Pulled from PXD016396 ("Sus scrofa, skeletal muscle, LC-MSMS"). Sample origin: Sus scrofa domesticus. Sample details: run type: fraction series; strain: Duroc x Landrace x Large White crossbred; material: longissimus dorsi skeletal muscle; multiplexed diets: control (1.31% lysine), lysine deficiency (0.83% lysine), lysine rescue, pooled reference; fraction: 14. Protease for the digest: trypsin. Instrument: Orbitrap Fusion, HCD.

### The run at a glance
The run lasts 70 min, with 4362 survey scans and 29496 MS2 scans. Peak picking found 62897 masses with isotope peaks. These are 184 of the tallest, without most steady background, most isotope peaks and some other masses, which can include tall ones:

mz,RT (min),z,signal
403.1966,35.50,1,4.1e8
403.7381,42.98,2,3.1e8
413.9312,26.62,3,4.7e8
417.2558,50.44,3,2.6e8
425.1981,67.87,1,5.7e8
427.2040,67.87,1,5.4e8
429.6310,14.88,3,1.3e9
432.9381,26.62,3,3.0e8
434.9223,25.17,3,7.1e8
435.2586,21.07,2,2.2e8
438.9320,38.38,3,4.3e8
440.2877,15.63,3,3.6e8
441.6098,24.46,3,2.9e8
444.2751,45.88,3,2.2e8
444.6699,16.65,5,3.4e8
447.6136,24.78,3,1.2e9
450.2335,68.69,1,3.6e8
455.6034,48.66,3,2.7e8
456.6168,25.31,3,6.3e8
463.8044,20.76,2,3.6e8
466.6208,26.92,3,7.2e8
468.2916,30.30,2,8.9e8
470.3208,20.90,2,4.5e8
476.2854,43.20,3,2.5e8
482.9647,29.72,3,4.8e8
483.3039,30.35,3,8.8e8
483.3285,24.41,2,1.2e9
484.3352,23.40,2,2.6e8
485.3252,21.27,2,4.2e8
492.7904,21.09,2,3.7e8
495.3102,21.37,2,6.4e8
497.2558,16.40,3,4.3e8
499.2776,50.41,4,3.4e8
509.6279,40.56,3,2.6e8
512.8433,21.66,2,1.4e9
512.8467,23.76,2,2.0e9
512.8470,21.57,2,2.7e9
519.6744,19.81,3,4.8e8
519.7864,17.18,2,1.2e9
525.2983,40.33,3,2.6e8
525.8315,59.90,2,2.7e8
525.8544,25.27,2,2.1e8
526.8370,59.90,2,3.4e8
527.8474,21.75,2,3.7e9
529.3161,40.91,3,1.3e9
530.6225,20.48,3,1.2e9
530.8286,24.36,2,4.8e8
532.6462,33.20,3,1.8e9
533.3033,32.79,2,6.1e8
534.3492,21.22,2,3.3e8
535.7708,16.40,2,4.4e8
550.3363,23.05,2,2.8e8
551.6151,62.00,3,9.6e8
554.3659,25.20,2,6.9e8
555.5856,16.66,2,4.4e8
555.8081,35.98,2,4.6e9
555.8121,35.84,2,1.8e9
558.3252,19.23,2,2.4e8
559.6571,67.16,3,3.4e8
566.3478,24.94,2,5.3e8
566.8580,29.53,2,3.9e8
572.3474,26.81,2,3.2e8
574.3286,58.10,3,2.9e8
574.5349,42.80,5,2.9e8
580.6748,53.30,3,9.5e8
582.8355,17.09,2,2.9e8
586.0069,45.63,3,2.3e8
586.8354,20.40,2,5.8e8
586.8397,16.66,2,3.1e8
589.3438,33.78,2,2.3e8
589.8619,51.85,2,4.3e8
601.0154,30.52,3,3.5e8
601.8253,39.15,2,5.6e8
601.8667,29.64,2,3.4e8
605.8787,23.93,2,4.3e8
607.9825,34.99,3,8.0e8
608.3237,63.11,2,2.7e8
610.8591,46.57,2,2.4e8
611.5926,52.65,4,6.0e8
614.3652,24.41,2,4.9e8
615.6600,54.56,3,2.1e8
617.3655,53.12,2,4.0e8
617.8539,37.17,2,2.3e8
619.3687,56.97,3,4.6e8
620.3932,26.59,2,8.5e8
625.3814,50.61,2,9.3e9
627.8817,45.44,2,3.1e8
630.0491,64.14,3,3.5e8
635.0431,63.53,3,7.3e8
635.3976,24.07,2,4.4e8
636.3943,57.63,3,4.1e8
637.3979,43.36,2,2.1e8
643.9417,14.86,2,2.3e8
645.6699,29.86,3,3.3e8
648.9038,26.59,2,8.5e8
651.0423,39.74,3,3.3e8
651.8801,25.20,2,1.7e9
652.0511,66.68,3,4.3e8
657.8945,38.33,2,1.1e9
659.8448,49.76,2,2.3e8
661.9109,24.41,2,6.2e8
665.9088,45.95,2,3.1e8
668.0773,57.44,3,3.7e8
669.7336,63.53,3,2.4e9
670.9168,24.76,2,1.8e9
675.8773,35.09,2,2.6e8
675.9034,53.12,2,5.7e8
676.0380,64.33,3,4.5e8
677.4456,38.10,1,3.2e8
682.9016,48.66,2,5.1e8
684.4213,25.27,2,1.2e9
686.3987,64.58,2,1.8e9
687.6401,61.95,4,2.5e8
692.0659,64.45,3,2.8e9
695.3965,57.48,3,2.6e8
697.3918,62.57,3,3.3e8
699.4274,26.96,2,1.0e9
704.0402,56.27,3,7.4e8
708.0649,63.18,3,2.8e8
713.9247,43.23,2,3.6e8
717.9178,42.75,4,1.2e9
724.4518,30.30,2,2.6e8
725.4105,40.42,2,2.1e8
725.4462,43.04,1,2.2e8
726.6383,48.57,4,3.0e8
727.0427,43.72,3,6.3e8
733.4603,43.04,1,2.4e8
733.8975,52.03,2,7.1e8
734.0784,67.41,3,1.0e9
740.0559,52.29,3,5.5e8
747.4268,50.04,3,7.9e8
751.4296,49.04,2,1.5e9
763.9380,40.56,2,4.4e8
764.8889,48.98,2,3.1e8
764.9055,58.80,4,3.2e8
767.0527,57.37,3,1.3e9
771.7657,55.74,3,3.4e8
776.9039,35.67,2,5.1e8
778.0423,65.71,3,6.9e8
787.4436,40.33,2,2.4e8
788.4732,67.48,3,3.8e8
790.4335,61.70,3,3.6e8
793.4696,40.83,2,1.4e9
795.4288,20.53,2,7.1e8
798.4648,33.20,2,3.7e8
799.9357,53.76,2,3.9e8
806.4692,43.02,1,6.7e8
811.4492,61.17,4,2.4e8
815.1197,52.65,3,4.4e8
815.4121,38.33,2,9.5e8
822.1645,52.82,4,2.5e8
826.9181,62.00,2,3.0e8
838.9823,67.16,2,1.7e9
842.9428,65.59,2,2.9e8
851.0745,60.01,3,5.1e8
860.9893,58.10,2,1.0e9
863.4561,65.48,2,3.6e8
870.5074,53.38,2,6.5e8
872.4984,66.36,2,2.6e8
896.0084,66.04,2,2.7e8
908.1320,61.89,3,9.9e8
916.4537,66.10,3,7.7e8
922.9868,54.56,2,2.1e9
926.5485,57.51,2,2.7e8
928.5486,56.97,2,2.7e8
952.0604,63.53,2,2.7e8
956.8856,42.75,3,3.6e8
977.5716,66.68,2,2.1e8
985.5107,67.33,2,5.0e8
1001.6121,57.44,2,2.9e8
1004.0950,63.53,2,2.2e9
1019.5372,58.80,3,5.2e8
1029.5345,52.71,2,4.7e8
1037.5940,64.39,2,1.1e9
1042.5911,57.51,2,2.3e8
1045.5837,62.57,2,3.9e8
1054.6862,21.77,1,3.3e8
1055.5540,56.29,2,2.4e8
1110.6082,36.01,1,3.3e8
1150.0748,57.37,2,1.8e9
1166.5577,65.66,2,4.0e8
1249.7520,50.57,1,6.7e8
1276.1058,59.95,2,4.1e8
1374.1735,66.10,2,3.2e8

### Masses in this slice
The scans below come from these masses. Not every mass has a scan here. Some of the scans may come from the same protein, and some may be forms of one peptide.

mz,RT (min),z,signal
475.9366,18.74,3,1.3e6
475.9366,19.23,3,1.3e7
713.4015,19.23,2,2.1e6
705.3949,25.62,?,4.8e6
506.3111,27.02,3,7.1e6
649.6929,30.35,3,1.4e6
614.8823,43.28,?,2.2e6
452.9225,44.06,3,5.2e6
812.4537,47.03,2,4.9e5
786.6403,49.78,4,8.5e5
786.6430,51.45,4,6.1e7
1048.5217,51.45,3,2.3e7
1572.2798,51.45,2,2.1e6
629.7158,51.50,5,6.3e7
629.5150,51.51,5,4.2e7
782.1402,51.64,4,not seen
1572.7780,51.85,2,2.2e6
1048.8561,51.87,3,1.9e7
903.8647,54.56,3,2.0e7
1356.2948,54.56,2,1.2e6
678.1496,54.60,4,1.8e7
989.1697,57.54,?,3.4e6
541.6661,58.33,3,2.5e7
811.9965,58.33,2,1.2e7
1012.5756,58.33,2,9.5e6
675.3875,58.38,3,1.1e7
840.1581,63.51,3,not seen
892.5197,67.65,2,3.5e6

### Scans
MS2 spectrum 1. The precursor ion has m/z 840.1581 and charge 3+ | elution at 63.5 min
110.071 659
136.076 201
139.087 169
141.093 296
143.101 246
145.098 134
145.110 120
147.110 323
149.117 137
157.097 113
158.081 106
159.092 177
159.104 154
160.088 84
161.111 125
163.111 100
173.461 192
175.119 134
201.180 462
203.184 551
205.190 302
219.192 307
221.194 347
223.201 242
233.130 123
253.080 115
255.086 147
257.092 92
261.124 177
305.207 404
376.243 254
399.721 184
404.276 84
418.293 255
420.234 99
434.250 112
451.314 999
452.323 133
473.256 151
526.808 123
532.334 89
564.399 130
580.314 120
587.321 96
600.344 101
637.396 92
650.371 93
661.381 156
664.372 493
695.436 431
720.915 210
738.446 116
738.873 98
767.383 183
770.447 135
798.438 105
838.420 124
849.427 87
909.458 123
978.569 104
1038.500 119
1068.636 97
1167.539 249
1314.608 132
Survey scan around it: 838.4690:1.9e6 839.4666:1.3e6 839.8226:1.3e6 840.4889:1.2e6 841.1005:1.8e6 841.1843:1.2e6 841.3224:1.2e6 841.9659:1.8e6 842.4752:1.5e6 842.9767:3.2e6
Assigned peaks:
451.314: y(1) +K(itraq8)
978.569: y(6)
434.250: b(1) +(itraq8)-E
526.808: b(4) 2+ +K(itraq8)GE
600.344: b(5) 2+ +F
664.372: b(6) 2+ +Q
720.915: b(7) 2+ +L
770.447: b(8) 2+ +V
First choice: (itraq8)-EK(itraq8)GEFQLVLDALDK(itraq8) as its M+1 isotope (confidence 0.98)

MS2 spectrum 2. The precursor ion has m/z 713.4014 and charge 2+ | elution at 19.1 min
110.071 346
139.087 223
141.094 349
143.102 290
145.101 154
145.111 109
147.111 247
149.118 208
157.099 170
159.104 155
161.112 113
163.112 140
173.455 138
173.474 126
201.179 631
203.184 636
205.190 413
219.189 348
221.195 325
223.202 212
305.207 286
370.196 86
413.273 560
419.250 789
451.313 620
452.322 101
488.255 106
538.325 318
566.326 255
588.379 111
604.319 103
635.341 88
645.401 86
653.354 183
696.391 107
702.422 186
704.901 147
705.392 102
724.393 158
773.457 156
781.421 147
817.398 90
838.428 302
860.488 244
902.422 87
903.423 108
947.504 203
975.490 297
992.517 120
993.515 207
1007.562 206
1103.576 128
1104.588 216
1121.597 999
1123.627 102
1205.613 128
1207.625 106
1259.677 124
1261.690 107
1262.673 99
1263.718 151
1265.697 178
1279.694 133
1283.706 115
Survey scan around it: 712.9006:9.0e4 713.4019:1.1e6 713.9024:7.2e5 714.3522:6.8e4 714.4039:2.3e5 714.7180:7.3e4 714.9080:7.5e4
Assigned peaks:
451.313: y(1) +K(itraq8)
588.379: y(2) +H
645.401: y(3) +G
702.422: y(4) +G
773.457: y(5) +A
860.488: y(6) +S
1007.562: y(7) +F
419.250: b(1) +(itraq8)-N
566.326: b(2) +F
653.354: b(3) +S
724.393: b(4) +A
781.421: b(5) +G
838.428: b(6) +G
975.490: b(7) +H
488.255: b(7) 2+
635.341: b(3)-H2O
538.325: a(2)
947.504: a(7)
704.901: precursor-NH3 2+
110.071: imm. H
First choice: (itraq8)-NFSAGGHK(itraq8) (confidence 0.99)

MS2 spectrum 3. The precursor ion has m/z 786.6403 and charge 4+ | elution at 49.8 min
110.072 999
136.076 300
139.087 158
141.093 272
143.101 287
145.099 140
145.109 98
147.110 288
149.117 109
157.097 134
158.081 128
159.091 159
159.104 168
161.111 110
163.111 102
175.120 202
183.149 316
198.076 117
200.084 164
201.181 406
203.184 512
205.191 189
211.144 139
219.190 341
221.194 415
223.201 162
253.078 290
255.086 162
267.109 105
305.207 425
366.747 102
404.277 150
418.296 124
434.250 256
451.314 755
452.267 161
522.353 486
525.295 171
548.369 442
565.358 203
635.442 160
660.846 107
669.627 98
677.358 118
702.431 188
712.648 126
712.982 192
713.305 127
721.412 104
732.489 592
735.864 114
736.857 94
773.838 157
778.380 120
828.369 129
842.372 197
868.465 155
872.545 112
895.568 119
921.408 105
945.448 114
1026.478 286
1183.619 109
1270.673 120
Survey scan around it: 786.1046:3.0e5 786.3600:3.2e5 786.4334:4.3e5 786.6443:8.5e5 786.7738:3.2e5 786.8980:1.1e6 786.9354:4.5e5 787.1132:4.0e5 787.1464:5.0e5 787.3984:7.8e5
Assigned peaks:
451.314: y(1) +K(itraq8)
522.353: y(2) +A
635.442: y(3) +I
732.489: y(4) +P
366.747: y(4) 2+
895.568: y(5) +Y
434.250: b(1) +(itraq8)-E
677.358: b(3) +WG
1026.478: b(6) +YAD
773.838: b(11) 2+
842.372: b(12) 2+ +H
669.627: b(14) 3+ +WH
712.648: b(15) 3+ +E
110.072: imm. H
136.076: imm. Y
159.091: imm. W
712.982: b(15) 3+ M+1
First choice: (itraq8)-EWGYADHNGPDHWHELYPIAK(itraq8) (confidence 0.99)

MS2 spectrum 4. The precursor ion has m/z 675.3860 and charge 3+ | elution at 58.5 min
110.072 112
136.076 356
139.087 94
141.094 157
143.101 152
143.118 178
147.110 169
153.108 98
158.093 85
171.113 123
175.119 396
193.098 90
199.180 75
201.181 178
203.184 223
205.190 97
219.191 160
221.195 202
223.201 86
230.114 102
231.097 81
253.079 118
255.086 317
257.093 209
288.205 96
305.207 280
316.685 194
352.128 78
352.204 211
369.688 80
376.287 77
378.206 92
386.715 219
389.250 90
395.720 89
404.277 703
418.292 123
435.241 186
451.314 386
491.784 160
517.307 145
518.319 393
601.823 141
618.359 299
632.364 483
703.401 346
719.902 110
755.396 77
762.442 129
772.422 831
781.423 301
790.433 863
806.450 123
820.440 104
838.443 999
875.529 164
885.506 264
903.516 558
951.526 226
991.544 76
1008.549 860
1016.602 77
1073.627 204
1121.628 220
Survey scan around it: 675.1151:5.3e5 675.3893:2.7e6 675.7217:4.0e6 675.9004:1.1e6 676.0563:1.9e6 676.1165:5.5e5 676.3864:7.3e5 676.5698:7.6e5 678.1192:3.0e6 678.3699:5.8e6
Assigned peaks:
175.119: y(1) +R
288.205: y(2) +L
389.250: y(3) +T
517.307: y(4) +Q
618.359: y(5) +T
781.423: y(6) +Y
838.443: y(7) +G
951.526: y(8) +L
1008.549: y(9) +G
1121.628: y(10) +I
404.277: b(1) +(itraq8)-V
518.319: b(2) +N
632.364: b(3) +N
703.401: b(4) +A
790.433: b(5) +S
903.516: b(6) +L
1016.602: b(7) +I
1073.627: b(8) +G
158.093: y(1)-NH3
820.440: y(7)-H2O
772.422: b(5)-H2O
885.506: b(6)-H2O
376.287: a(1)
762.442: a(5)
875.529: a(6)
143.118: int. IG-CO
171.113: int. IG
230.114: int. TQ
136.076: imm. Y
First choice: (itraq8)-VNNASLIGLGYTQTLR (confidence 0.99)

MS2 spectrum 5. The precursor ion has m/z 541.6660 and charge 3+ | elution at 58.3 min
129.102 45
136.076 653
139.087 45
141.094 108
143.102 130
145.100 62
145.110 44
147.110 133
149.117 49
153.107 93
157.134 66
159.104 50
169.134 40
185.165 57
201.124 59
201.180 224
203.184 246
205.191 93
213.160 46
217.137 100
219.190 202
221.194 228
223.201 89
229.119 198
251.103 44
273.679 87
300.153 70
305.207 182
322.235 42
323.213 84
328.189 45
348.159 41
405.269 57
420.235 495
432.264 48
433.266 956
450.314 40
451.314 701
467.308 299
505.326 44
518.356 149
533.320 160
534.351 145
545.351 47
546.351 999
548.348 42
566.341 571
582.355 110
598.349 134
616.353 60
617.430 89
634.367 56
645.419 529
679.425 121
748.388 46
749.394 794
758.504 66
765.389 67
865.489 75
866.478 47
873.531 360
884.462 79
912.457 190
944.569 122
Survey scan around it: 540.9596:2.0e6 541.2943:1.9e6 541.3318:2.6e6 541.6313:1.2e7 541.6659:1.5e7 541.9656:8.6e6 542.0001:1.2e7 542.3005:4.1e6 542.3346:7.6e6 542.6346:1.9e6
Assigned peaks:
451.314: y(1) +K(itraq8)
566.341: y(2) +D
679.425: y(3) +L
865.489: y(5) +DA
433.266: b(1) +(itraq8)-Q
546.351: b(2) +L
645.419: b(3) +V
758.504: b(4) +L
873.531: b(5) +D
944.569: b(6) +A
405.269: a(1)
518.356: a(2)
617.430: a(3)
185.165: int. LV-CO
201.124: int. LD-CO
213.160: int. LV
229.119: int. LD
300.153: int. LDA
First choice: (itraq8)-QLVLDALDK(itraq8) (confidence 0.99)

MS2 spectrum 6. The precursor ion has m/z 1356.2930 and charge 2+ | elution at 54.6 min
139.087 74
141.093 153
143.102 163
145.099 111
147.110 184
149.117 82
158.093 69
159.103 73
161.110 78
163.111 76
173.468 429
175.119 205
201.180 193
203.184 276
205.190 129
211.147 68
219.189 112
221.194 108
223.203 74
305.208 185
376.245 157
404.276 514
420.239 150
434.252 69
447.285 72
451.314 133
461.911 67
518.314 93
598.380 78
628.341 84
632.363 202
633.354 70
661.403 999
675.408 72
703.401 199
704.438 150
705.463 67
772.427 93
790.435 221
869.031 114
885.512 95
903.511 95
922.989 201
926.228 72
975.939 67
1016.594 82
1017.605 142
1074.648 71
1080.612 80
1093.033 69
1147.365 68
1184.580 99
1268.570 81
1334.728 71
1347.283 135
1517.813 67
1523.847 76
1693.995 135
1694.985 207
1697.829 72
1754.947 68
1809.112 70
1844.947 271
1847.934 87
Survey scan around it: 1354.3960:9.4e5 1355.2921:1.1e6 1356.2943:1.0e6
Assigned peaks:
451.314: y(1) +K(itraq8)
1523.847: y(11)
1693.995: y(13) +GL
404.276: b(1) +(itraq8)-V
518.314: b(2) +N
632.363: b(3) +N
703.401: b(4) +A
790.435: b(5) +S
903.511: b(6) +L
1016.594: b(7) +I
1080.612: b(18) 2+
772.427: b(5)-H2O
885.512: b(6)-H2O
675.408: a(4)
305.208: whole tag
1017.605: b(7) M+1
1694.985: y(13) M+1
First choice: (itraq8)-VNNASLIGLGYTQTLRPGVK(itraq8) as its M+2 isotope (confidence 0.90)

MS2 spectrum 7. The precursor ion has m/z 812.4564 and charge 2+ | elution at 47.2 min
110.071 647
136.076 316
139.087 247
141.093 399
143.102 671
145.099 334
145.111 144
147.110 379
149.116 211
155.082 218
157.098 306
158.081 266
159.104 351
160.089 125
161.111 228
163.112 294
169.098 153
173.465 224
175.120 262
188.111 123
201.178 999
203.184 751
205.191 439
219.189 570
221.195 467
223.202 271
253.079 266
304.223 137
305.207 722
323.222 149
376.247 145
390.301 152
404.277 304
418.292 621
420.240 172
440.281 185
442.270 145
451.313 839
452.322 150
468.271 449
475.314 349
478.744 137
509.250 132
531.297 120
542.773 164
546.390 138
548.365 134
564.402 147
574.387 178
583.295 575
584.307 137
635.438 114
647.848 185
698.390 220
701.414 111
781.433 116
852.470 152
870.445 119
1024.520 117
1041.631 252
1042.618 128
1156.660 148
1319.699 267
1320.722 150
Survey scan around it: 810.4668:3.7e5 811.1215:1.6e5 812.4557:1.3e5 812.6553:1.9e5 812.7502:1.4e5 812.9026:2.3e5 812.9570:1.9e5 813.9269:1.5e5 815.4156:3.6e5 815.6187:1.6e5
Assigned peaks:
451.313: y(1) +K(itraq8)
564.402: y(2) +L
635.438: y(3) +A
1041.631: y(7)
1156.660: y(8) +N(deam)
468.271: b(1) +(itraq8)-Y
583.295: b(2) +N(deam)
546.390: y(2)-H2O
870.445: b(5)-H2O
440.281: a(1)
136.076: imm. Y
First choice: (itraq8)-YN(deam)SFATALK(itraq8) (confidence 0.98)

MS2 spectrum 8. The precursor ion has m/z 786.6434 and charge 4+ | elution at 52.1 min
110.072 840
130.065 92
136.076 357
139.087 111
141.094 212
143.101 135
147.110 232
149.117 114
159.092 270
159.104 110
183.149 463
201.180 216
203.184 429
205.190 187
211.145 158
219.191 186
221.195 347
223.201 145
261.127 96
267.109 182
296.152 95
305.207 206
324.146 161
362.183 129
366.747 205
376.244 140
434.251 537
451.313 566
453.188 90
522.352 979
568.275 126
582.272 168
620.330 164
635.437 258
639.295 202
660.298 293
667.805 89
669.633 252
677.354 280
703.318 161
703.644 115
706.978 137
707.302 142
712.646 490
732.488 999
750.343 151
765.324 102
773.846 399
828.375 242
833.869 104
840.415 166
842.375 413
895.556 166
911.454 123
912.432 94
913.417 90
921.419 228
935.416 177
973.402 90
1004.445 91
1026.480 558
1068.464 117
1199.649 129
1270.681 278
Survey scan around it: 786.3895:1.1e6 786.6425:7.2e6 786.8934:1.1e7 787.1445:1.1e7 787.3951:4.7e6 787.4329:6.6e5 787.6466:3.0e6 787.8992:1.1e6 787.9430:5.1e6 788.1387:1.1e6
The same precursor as scan 3, but 2 min later. Recurring here: that scan's b(14) 3+, b(15) 3+, y(1), y(2), y(3), y(4), y(4) 2+ and y(5).
Assigned peaks:
451.313: y(1) +K(itraq8)
522.352: y(2) +A
635.437: y(3) +I
732.488: y(4) +P
366.747: y(4) 2+
895.556: y(5) +Y
434.251: b(1) +(itraq8)-E
620.330: b(2) +W
677.354: b(3) +G
840.415: b(4) +Y
911.454: b(5) +A
1026.480: b(6) +D
582.272: b(7) 2+ +H
639.295: b(8) 2+ +N
667.805: b(9) 2+ +G
773.846: b(11) 2+ +PD
842.375: b(12) 2+ +H
935.416: b(13) 2+ +W
669.633: b(14) 3+ +H
1068.464: b(15) 2+ +E
712.646: b(15) 3+
750.343: b(16) 3+ +L
765.324: b(11)-NH3 2+
833.869: b(12)-NH3 2+
183.149: int. PI-CO
211.145: int. PI
267.109: int. HE
296.152: int. HW-CO
324.146: int. HW
453.188: int. WHE
110.072: imm. H
136.076: imm. Y
159.092: imm. W
First choice: (itraq8)-EWGYADHNGPDHWHELYPIAK(itraq8) (confidence 0.99)

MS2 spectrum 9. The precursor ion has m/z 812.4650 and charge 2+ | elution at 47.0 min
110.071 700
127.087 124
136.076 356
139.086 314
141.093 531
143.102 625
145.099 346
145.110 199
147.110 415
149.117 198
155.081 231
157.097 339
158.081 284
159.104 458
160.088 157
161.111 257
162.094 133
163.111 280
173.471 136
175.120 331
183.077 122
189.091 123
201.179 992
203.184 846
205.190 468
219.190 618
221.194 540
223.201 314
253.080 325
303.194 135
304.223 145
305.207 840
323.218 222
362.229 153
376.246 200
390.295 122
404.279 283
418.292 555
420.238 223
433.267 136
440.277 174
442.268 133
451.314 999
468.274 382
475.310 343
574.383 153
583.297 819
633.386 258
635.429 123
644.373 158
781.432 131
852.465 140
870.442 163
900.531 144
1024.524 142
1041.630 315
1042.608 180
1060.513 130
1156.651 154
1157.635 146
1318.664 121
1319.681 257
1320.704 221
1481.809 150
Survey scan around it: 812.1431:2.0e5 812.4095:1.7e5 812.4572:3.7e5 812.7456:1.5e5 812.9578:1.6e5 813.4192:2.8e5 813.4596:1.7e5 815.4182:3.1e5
Same precursor as scan 7 and at about the same time. Shared peaks include that scan's b(1), b(2), y(1), y(3), y(7) and y(8).
Assigned peaks:
451.314: y(1) +K(itraq8)
635.429: y(3) +AL
1041.630: y(7)
1156.651: y(8) +N(deam)
468.274: b(1) +(itraq8)-Y
583.297: b(2) +N(deam)
1060.513: b(7)
870.442: b(5)-H2O
440.277: a(1)
136.076: imm. Y
305.207: whole tag
First choice: (itraq8)-YN(deam)SFATALK(itraq8) (confidence 0.98)

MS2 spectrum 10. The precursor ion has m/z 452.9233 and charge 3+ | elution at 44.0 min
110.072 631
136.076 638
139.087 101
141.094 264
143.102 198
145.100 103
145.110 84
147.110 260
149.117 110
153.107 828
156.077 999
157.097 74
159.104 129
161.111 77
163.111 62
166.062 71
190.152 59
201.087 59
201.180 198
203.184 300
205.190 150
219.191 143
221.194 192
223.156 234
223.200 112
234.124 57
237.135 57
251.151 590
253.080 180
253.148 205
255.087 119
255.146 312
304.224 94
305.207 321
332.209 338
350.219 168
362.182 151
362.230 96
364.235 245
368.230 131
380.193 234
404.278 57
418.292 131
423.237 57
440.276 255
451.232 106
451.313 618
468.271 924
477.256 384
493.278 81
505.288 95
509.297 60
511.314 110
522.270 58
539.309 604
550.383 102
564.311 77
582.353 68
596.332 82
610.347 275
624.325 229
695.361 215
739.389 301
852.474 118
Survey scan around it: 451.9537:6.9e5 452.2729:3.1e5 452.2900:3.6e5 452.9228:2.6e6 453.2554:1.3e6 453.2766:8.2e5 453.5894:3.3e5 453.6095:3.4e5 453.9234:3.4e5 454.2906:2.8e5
Assigned peaks:
156.077: y(1) +H
255.146: y(2) +V
368.230: y(3) +L
505.288: y(4) +H
253.148: y(4) 2+
468.271: b(1) +(itraq8)-Y
539.309: b(2) +A
610.347: b(3) +A
739.389: b(4) +E
852.474: b(5) +L
237.135: y(2)-H2O
350.219: y(3)-H2O
440.276: a(1)
511.314: a(2)
582.353: a(3)
362.182: int. ELH-H2O
364.235: int. LHL
380.193: int. ELH
451.232: int. AELH
493.278: int. ELHL
110.072: imm. H
136.076: imm. Y
First choice: (itraq8)-YAAELHLVH (confidence 0.99)

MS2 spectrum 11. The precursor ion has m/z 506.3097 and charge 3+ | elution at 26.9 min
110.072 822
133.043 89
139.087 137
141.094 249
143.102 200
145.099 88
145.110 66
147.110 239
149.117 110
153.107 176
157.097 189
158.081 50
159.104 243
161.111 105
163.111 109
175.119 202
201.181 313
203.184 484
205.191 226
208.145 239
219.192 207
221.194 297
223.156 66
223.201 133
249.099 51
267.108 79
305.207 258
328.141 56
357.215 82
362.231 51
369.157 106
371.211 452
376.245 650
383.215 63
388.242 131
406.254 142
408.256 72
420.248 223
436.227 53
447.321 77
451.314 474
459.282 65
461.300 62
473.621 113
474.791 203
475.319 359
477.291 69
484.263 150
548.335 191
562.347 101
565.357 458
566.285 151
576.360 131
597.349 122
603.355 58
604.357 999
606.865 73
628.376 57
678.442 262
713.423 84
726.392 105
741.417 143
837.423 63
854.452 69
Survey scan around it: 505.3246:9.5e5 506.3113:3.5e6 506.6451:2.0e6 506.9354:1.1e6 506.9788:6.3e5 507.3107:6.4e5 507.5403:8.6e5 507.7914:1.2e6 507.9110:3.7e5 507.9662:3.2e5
Assigned peaks:
175.119: y(1) +R
388.242: y(3) +GR
459.282: y(4) +A
741.417: y(7) +PGQ
371.211: y(7) 2+
First choice: (itraq8)-VRTLPGQAGRR as its M+2 isotope (confidence 0.15) or (itraq8)-GGALSRVLAGRR (confidence 0.15) or (itraq8)-ATVGFREK(itraq8) as its M+1 isotope (confidence 0.05) or none of these (confidence 0.65)

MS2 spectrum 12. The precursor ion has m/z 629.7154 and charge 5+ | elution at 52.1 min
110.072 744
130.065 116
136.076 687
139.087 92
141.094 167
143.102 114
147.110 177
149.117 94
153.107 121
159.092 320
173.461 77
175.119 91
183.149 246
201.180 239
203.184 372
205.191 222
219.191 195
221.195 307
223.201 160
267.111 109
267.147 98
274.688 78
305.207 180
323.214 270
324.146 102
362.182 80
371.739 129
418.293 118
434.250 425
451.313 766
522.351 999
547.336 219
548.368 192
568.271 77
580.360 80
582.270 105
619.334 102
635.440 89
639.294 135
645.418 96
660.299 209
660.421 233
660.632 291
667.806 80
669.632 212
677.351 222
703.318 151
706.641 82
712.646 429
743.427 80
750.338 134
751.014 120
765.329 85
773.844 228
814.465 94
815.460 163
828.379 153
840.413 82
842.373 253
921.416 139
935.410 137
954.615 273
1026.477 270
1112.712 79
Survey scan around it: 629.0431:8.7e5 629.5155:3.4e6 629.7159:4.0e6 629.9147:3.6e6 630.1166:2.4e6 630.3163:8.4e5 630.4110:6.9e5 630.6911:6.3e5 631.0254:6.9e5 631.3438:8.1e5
Assigned peaks:
451.313: y(1) +K(itraq8)
522.351: y(2) +A
635.440: y(3) +I
434.250: b(1) +(itraq8)-E
677.351: b(3) +WG
840.413: b(4) +Y
1026.477: b(6) +AD
582.270: b(7) 2+ +H
639.294: b(8) 2+ +N
667.806: b(9) 2+ +G
773.844: b(11) 2+ +PD
842.373: b(12) 2+ +H
935.410: b(13) 2+ +W
669.632: b(14) 3+ +H
712.646: b(15) 3+ +E
750.338: b(16) 3+ +L
765.329: b(11)-NH3 2+
324.146: int. HW
110.072: imm. H
136.076: imm. Y
159.092: imm. W
First choice: (itraq8)-EWGYADHNGPDHWHELYPIAK(itraq8) as its M+1 isotope (confidence 0.99)

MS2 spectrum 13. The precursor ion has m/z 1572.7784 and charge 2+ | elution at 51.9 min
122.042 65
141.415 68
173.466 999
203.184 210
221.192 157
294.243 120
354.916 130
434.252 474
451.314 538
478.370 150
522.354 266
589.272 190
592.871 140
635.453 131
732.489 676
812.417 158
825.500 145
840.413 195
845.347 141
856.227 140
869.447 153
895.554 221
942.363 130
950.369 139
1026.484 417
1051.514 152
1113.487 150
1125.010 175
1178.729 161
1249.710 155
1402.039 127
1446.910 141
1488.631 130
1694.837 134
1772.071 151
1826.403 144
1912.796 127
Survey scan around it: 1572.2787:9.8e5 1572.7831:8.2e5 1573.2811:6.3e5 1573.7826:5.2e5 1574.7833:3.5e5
Assigned peaks:
451.314: y(1) +K(itraq8)
522.354: y(2) +A
732.489: y(4) +PI
895.554: y(5) +Y
434.252: b(1) +(itraq8)-E
840.413: b(4) +WGY
1026.484: b(6) +AD
1125.010: b(16) 2+
812.417: a(4)
First choice: (itraq8)-EWGYADHNGPDHWHELYPIAK(itraq8) as its M+1 isotope (confidence 0.85) or none of these (confidence 0.15)

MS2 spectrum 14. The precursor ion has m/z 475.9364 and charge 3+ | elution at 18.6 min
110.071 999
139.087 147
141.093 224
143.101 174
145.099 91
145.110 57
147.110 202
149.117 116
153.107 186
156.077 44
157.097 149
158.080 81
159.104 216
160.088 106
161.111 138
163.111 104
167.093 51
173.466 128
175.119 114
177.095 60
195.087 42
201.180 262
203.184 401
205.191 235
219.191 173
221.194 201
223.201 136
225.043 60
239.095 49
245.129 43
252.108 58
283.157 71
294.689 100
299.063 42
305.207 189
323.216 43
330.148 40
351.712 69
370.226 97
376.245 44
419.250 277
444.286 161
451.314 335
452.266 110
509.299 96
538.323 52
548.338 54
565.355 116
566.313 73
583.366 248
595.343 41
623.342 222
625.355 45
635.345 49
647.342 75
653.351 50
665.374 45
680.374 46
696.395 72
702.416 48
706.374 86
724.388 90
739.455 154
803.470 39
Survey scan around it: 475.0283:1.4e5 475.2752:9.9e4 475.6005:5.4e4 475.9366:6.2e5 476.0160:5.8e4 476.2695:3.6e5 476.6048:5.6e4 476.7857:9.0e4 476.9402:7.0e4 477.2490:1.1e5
Same neutral mass as scan 2, in a different charge state. Shared peaks include that scan's b(1), b(2), b(3), b(4), y(1) and y(4).
Assigned peaks:
451.314: y(1) +K(itraq8)
294.689: y(2) 2+ +H
702.416: y(4) +GG
351.712: y(4) 2+
419.250: b(1) +(itraq8)-N
566.313: b(2) +F
653.351: b(3) +S
724.388: b(4) +A
635.345: b(3)-H2O
706.374: b(4)-H2O
538.323: a(2)
625.355: a(3)
696.395: a(4)
252.108: int. GGH
110.071: imm. H
305.207: whole tag
First choice: (itraq8)-NFSAGGHK(itraq8) (confidence 0.99)

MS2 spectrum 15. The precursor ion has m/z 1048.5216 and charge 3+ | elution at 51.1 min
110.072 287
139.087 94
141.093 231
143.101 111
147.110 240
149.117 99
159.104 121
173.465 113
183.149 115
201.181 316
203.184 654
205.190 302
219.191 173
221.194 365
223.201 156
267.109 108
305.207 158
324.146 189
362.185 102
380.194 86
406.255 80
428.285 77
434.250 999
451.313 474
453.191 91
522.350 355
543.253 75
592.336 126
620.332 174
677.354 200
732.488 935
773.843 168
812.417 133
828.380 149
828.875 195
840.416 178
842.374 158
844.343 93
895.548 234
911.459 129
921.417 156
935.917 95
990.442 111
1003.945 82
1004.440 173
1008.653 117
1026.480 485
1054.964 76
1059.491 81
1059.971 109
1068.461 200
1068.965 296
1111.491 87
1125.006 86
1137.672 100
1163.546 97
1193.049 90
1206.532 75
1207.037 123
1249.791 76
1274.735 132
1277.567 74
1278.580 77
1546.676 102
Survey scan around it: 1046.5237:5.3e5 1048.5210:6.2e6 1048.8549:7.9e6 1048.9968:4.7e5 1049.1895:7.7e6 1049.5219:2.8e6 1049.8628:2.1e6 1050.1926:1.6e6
Same neutral mass as scan 8, in a different charge state. The peaks in common include scan 8's b(6), b(11) 2+, b(12) 2+, b(15) 2+, y(1), y(2), y(4) and y(5).
Assigned peaks:
451.313: y(1) +K(itraq8)
522.350: y(2) +A
732.488: y(4) +PI
895.548: y(5) +Y
1137.672: y(7) +EL
1274.735: y(8) +H
434.250: b(1) +(itraq8)-E
620.332: b(2) +W
677.354: b(3) +G
840.416: b(4) +Y
911.459: b(5) +A
1026.480: b(6) +D
1163.546: b(7) +H
1277.567: b(8) +N
1546.676: b(11) +GPD
773.843: b(11) 2+
842.374: b(12) 2+ +H
1003.945: b(14) 2+ +WH
1068.461: b(15) 2+ +E
1125.006: b(16) 2+ +L
1206.532: b(17) 2+ +Y
406.255: a(1)
592.336: a(2)
812.417: a(4)
267.109: int. HE
324.146: int. HW
380.194: int. HEL
543.253: int. HELY
110.072: imm. H
1004.440: b(14) 2+ M+1
1068.965: b(15) 2+ M+1
1207.037: b(17) 2+ M+1
1278.580: b(8) M+1
First choice: (itraq8)-EWGYADHNGPDHWHELYPIAK(itraq8) (confidence 0.99)

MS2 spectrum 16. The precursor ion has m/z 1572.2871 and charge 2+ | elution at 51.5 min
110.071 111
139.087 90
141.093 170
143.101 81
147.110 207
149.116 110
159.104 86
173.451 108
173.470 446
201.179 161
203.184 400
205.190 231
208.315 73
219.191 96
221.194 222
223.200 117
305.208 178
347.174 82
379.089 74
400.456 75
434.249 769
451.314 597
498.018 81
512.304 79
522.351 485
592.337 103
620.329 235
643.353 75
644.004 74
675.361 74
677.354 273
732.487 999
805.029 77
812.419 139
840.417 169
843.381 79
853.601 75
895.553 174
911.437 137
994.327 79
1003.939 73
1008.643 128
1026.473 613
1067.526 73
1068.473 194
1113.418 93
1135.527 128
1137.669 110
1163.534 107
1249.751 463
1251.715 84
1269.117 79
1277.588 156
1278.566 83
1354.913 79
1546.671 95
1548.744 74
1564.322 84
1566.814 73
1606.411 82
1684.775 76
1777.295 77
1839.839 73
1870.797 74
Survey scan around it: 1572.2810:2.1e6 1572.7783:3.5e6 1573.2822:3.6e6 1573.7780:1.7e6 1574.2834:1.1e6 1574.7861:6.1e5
Same neutral mass as scan 8, in a different charge state. Recurring here: that scan's b(4), b(5), b(6), b(15) 2+, y(1), y(2), y(4) and y(5).
Assigned peaks:
451.314: y(1) +K(itraq8)
522.351: y(2) +A
732.487: y(4) +PI
895.553: y(5) +Y
1008.643: y(6) +L
1137.669: y(7) +E
434.249: b(1) +(itraq8)-E
620.329: b(2) +W
677.354: b(3) +G
840.417: b(4) +Y
911.437: b(5) +A
1026.473: b(6) +D
1163.534: b(7) +H
1277.588: b(8) +N
1546.671: b(11) +GPD
1003.939: b(14) 2+ +HWH
1068.473: b(15) 2+ +E
592.337: a(2)
812.419: a(4)
110.071: imm. H
305.208: whole tag
First choice: (itraq8)-EWGYADHNGPDHWHELYPIAK(itraq8) (confidence 0.99)

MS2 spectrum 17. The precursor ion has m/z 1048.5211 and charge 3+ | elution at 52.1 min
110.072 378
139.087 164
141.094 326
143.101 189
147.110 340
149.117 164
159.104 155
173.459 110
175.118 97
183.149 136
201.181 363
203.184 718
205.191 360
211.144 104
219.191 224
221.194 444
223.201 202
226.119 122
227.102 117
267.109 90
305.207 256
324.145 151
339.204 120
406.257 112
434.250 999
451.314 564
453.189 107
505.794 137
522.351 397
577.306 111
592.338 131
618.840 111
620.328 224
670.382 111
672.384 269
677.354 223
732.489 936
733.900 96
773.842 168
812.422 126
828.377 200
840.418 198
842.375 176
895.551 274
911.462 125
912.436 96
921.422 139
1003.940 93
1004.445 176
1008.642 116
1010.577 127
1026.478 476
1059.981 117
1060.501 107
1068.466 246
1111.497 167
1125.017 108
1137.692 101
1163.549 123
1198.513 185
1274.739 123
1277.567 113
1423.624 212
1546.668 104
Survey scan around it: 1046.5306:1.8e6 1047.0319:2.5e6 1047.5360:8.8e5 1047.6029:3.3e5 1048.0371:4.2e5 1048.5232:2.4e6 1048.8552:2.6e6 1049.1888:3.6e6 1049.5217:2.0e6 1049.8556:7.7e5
The same precursor as scan 15. The peaks in common include that scan's b(15) 2+, b(16) 2+, y(1), y(2), y(4), y(5), y(7) and y(8).
Assigned peaks:
451.314: y(1) +K(itraq8)
522.351: y(2) +A
732.489: y(4) +PI
895.551: y(5) +Y
1008.642: y(6) +L
1137.692: y(7) +E
1274.739: y(8) +H
434.250: b(1) +(itraq8)-E
620.328: b(2) +W
677.354: b(3) +G
840.418: b(4) +Y
911.462: b(5) +A
1026.478: b(6) +D
1163.549: b(7) +H
1277.567: b(8) +N
1546.668: b(11) +GPD
773.842: b(11) 2+
842.375: b(12) 2+ +H
1003.940: b(14) 2+ +WH
1068.466: b(15) 2+ +E
1125.017: b(16) 2+ +L
406.257: a(1)
592.338: a(2)
812.422: a(4)
183.149: int. PI-CO
211.144: int. PI
267.109: int. HE
324.145: int. HW
453.189: int. WHE
110.072: imm. H
1004.445: b(14) 2+ M+1
First choice: (itraq8)-EWGYADHNGPDHWHELYPIAK(itraq8) (confidence 0.99)

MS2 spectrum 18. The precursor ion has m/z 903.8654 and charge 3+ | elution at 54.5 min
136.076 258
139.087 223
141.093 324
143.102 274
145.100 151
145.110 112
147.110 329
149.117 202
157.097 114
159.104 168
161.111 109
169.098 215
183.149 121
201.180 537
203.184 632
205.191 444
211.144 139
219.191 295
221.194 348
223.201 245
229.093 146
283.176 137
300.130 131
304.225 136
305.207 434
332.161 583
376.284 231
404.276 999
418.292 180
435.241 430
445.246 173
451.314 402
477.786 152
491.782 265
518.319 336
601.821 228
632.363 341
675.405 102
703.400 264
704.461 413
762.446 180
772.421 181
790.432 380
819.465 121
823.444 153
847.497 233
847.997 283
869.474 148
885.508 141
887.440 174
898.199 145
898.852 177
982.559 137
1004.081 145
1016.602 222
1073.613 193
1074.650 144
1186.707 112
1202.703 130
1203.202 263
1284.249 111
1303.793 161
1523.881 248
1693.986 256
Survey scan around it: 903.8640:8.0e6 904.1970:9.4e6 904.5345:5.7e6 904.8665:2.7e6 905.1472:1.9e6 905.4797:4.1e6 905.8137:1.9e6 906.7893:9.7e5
Against scan 4, this peptide measures about 685.44 Da heavier. Recurring here: scan 4's b(1), b(2), b(3), b(4), b(5), b(7) and b(8). Moved by the same mass: that scan's y(5) to 1303.793 (y(9) here), y(7) to 1523.881 (y(11) here), y(9) to 1693.986 (y(13) here).
Assigned peaks:
451.314: y(1) +K(itraq8)
704.461: y(4) +PGV
1303.793: y(9)
1523.881: y(11) +GY
762.446: y(11) 2+
1693.986: y(13) +GL
847.497: y(13) 2+
1004.081: y(16) 2+ +SLI
404.276: b(1) +(itraq8)-V
518.319: b(2) +N
632.363: b(3) +N
703.400: b(4) +A
790.432: b(5) +S
1016.602: b(7) +LI
1073.613: b(8) +G
1186.707: b(9) +L
772.421: b(5)-H2O
885.508: b(6)-H2O
376.284: a(1)
675.405: a(4)
898.199: precursor-NH3 3+
300.130: int. NNA
136.076: imm. Y
847.997: y(13) 2+ M+1
First choice: (itraq8)-VNNASLIGLGYTQTLRPGVK(itraq8) (confidence 0.99)

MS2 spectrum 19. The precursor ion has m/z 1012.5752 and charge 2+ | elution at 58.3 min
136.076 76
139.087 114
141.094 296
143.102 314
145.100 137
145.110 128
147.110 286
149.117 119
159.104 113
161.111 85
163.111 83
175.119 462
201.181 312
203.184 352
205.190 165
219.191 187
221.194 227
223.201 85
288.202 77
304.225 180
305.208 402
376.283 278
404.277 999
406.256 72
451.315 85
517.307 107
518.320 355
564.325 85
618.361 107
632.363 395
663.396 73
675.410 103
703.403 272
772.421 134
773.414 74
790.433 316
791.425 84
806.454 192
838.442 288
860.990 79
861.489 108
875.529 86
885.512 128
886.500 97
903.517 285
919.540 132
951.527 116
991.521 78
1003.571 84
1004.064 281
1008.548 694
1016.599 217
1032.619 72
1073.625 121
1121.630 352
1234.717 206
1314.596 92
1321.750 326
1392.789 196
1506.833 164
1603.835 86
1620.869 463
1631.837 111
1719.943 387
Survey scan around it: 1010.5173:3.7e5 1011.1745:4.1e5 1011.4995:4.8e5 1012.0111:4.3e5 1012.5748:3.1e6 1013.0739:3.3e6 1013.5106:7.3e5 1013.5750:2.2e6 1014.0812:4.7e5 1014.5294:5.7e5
The same neutral mass as scan 4, at another charge and at about the same time. Shared peaks include scan 4's y(1), y(2), y(4), y(5), y(7), y(8), y(9) and y(10).
Assigned peaks:
175.119: y(1) +R
288.202: y(2) +L
517.307: y(4) +QT
618.361: y(5) +T
838.442: y(7) +GY
951.527: y(8) +L
1008.548: y(9) +G
1121.630: y(10) +I
1234.717: y(11) +L
1321.750: y(12) +S
1392.789: y(13) +A
1506.833: y(14) +N
1620.869: y(15) +N
404.277: b(1) +(itraq8)-V
518.320: b(2) +N
632.363: b(3) +N
703.403: b(4) +A
790.433: b(5) +S
903.517: b(6) +L
1016.599: b(7) +I
1073.625: b(8) +G
991.521: y(9)-NH3
1603.835: y(15)-NH3
772.421: b(5)-H2O
773.414: b(5)-NH3
885.512: b(6)-H2O
886.500: b(6)-NH3
1719.943: b(14)-NH3
376.283: a(1)
675.410: a(4)
875.529: a(6)
1003.571: precursor-H2O 2+
1004.064: precursor-NH3 2+
136.076: imm. Y
First choice: (itraq8)-VNNASLIGLGYTQTLR (confidence 0.99)

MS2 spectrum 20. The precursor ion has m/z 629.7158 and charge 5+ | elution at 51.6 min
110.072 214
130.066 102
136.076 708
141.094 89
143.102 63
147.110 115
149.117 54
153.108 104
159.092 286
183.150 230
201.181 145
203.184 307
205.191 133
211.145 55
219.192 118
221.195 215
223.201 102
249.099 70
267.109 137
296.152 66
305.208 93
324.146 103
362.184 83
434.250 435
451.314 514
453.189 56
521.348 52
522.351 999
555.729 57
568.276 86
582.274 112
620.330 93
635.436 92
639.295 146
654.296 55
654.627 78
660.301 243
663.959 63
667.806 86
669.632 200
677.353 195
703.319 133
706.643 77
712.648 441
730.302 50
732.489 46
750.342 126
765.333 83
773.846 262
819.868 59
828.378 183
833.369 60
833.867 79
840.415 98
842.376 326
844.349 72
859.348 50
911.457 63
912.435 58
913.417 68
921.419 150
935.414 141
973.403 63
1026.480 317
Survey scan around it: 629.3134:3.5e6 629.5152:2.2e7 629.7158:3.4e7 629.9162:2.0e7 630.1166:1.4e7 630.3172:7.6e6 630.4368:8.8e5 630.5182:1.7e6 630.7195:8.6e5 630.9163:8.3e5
Assigned peaks:
451.314: y(1) +K(itraq8)
522.351: y(2) +A
635.436: y(3) +I
732.489: y(4) +P
434.250: b(1) +(itraq8)-E
620.330: b(2) +W
677.353: b(3) +G
840.415: b(4) +Y
911.457: b(5) +A
1026.480: b(6) +D
582.274: b(7) 2+ +H
639.295: b(8) 2+ +N
667.806: b(9) 2+ +G
773.846: b(11) 2+ +PD
842.376: b(12) 2+ +H
935.414: b(13) 2+ +W
669.632: b(14) 3+ +H
712.648: b(15) 3+ +E
750.342: b(16) 3+ +L
765.333: b(11)-NH3 2+
833.369: b(12)-H2O 2+
833.867: b(12)-NH3 2+
183.150: int. PI-CO
211.145: int. PI
249.099: int. HE-H2O
267.109: int. HE
296.152: int. HW-CO
324.146: int. HW
453.189: int. WHE
110.072: imm. H
136.076: imm. Y
159.092: imm. W
First choice: (itraq8)-EWGYADHNGPDHWHELYPIAK(itraq8) as its M+1 isotope (confidence 0.99)

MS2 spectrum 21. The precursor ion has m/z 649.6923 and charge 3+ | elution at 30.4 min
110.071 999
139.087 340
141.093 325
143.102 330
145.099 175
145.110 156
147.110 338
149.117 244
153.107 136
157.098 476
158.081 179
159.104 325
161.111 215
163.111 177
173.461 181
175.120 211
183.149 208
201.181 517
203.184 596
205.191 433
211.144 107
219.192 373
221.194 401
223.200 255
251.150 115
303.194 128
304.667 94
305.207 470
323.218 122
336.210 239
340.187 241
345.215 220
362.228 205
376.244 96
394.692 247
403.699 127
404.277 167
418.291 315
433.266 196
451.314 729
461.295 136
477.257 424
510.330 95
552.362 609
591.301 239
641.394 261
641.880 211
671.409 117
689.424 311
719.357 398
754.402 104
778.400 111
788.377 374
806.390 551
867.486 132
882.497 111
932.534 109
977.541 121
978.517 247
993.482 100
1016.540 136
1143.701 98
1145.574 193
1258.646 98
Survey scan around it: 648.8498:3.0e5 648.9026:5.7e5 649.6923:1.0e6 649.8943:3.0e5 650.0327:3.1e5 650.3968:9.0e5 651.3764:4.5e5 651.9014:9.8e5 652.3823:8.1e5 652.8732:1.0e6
Assigned peaks:
451.314: y(1) +K(itraq8)
552.362: y(2) +T
689.424: y(3) +H
345.215: y(3) 2+
362.228: b(1) +(itraq8)-G
477.257: b(2) +D
591.301: b(3) +N
719.357: b(4) +Q
806.390: b(5) +S
1016.540: b(7) +PI
1145.574: b(8) +E
1258.646: b(9) +L
671.409: y(3)-H2O
336.210: y(3)-H2O 2+
788.377: b(5)-H2O
778.400: a(5)
340.187: int. PIE
110.071: imm. H
First choice: (itraq8)-GDNQSPIELHTK(itraq8) (confidence 0.99)

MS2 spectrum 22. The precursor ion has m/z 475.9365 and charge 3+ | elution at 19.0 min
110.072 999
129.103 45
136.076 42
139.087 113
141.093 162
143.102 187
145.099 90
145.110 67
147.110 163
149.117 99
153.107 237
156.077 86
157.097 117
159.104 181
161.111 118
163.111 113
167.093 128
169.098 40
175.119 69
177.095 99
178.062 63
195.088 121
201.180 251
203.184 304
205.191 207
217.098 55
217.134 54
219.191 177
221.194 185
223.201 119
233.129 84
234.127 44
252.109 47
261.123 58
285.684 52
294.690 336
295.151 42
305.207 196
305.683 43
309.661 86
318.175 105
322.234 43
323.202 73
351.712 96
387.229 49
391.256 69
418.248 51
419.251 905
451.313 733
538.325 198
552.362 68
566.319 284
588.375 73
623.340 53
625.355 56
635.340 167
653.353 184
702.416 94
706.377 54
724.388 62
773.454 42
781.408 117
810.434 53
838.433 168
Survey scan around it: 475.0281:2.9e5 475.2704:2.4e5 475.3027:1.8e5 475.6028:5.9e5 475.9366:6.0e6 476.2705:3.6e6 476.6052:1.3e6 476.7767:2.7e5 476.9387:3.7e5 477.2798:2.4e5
Same precursor as scan 14 and at about the same time. The peaks in common include that scan's b(1), b(2), b(3), b(4), y(1), y(2) 2+, y(4) and y(4) 2+.
Assigned peaks:
451.313: y(1) +K(itraq8)
588.375: y(2) +H
294.690: y(2) 2+
323.202: y(3) 2+ +G
702.416: y(4) +G
351.712: y(4) 2+
773.454: y(5) +A
387.229: y(5) 2+
419.251: b(1) +(itraq8)-N
566.319: b(2) +F
653.353: b(3) +S
724.388: b(4) +A
781.408: b(5) +G
838.433: b(6) +G
635.340: b(3)-H2O
706.377: b(4)-H2O
391.256: a(1)
538.325: a(2)
625.355: a(3)
810.434: a(6)
167.093: int. GH-CO
195.088: int. GH
252.109: int. GGH
110.072: imm. H
First choice: (itraq8)-NFSAGGHK(itraq8) (confidence 0.99)

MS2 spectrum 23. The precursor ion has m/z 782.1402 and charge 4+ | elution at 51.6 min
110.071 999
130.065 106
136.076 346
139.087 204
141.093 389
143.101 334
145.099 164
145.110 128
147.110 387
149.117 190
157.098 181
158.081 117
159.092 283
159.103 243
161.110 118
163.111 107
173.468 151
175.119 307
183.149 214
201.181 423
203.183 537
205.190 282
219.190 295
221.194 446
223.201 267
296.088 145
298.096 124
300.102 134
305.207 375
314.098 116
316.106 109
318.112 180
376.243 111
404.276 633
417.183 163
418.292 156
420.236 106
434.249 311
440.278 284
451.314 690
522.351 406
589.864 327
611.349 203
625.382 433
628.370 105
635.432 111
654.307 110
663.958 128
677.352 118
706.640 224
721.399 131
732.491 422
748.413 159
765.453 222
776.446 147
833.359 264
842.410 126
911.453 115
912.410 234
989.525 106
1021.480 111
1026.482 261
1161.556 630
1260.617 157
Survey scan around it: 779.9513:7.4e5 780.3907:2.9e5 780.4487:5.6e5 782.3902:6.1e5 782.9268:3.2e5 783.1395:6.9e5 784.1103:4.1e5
Relative to scan 3, the neutral mass is about 18.00 Da lighter. Shared peaks include that scan's b(1), b(3), b(6), y(1), y(2), y(3) and y(4). Shifted by that mass, divided by the ion's charge: scan 3's b(12) 2+ to 833.359, b(15) 3+ to 706.640.
Assigned peaks:
451.314: y(1) +K(itraq8)
522.351: y(2) +A
635.432: y(3) +I
732.491: y(4) +P
434.249: b(1) +(itraq8)-E
677.352: b(3) +WG
911.453: b(5) +YA
1026.482: b(6) +D
833.359: b(12) 2+
706.640: b(15) 3+ +WHE
110.071: imm. H
136.076: imm. Y
159.092: imm. W
First choice: (itraq8)-EWGYADHNGPD(-h2o)HWHELYPIAK(itraq8) (confidence 0.65) or (itraq8)-EWGYADHNGPDHWHE(-h2o)LYPIAK(itraq8) (confidence 0.10) or none of these (confidence 0.25)

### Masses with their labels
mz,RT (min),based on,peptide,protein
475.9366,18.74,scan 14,(itraq8)-NFSAGGHK(itraq8),VDAC3
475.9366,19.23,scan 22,(itraq8)-NFSAGGHK(itraq8),VDAC3
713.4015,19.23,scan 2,(itraq8)-NFSAGGHK(itraq8),VDAC3
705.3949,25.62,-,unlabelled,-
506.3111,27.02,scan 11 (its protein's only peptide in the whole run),(itraq8)-VRTLPGQAGRR as its M+2 isotope (only a guess),"VWA1, if the peptide is right (rests on one peptide)"
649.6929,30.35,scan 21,(itraq8)-GDNQSPIELHTK(itraq8),CA3
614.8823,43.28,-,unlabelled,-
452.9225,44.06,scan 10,(itraq8)-YAAELHLVH,CA3
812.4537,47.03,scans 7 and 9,(itraq8)-YN(deam)SFATALK(itraq8),CA3
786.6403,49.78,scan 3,(itraq8)-EWGYADHNGPDHWHELYPIAK(itraq8),CA3
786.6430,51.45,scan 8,(itraq8)-EWGYADHNGPDHWHELYPIAK(itraq8),CA3
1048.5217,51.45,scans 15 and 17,(itraq8)-EWGYADHNGPDHWHELYPIAK(itraq8),CA3
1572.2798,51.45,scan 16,(itraq8)-EWGYADHNGPDHWHELYPIAK(itraq8),CA3
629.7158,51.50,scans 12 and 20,(itraq8)-EWGYADHNGPDHWHELYPIAK(itraq8) as its M+1 isotope,CA3
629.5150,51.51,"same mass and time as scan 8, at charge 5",(itraq8)-EWGYADHNGPDHWHELYPIAK(itraq8),CA3
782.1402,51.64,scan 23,(itraq8)-EWGYADHNGPD(-h2o)HWHELYPIAK(itraq8) (uncertain),"CA3, if the peptide is right"
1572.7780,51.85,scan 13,(itraq8)-EWGYADHNGPDHWHELYPIAK(itraq8) as its M+1 isotope,CA3
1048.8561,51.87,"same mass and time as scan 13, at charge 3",(itraq8)-EWGYADHNGPDHWHELYPIAK(itraq8) as its M+1 isotope,CA3
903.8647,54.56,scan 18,(itraq8)-VNNASLIGLGYTQTLRPGVK(itraq8),VDAC3
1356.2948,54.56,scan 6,(itraq8)-VNNASLIGLGYTQTLRPGVK(itraq8) as its M+2 isotope,VDAC3
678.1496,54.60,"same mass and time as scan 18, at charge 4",(itraq8)-VNNASLIGLGYTQTLRPGVK(itraq8),VDAC3
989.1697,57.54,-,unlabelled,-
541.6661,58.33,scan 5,(itraq8)-QLVLDALDK(itraq8),CA3
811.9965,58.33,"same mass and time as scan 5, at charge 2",(itraq8)-QLVLDALDK(itraq8),CA3
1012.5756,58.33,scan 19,(itraq8)-VNNASLIGLGYTQTLR,VDAC3
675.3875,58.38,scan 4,(itraq8)-VNNASLIGLGYTQTLR,VDAC3
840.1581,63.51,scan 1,(itraq8)-EK(itraq8)GEFQLVLDALDK(itraq8) as its M+1 isotope,CA3
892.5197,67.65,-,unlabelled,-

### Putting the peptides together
- Scans 1, 3, 5, 7, 8, 9, 10, 12, 13, 15, 16, 17, 20 and 21: 6 peptides of Carbonic anhydrase 3 (CA3, Q5S1S4). These scans cover residues 4-36, 114-122, 127-135 and 152-165 of its 260 residues. Scan 23 may belong here too.
- Scans 2, 4, 6, 14, 18, 19 and 22: 3 peptides of Non-selective voltage-gated ion channel VDAC3 (VDAC3, Q29380). These scans cover residues 237-256 and 267-274 of its 283 residues.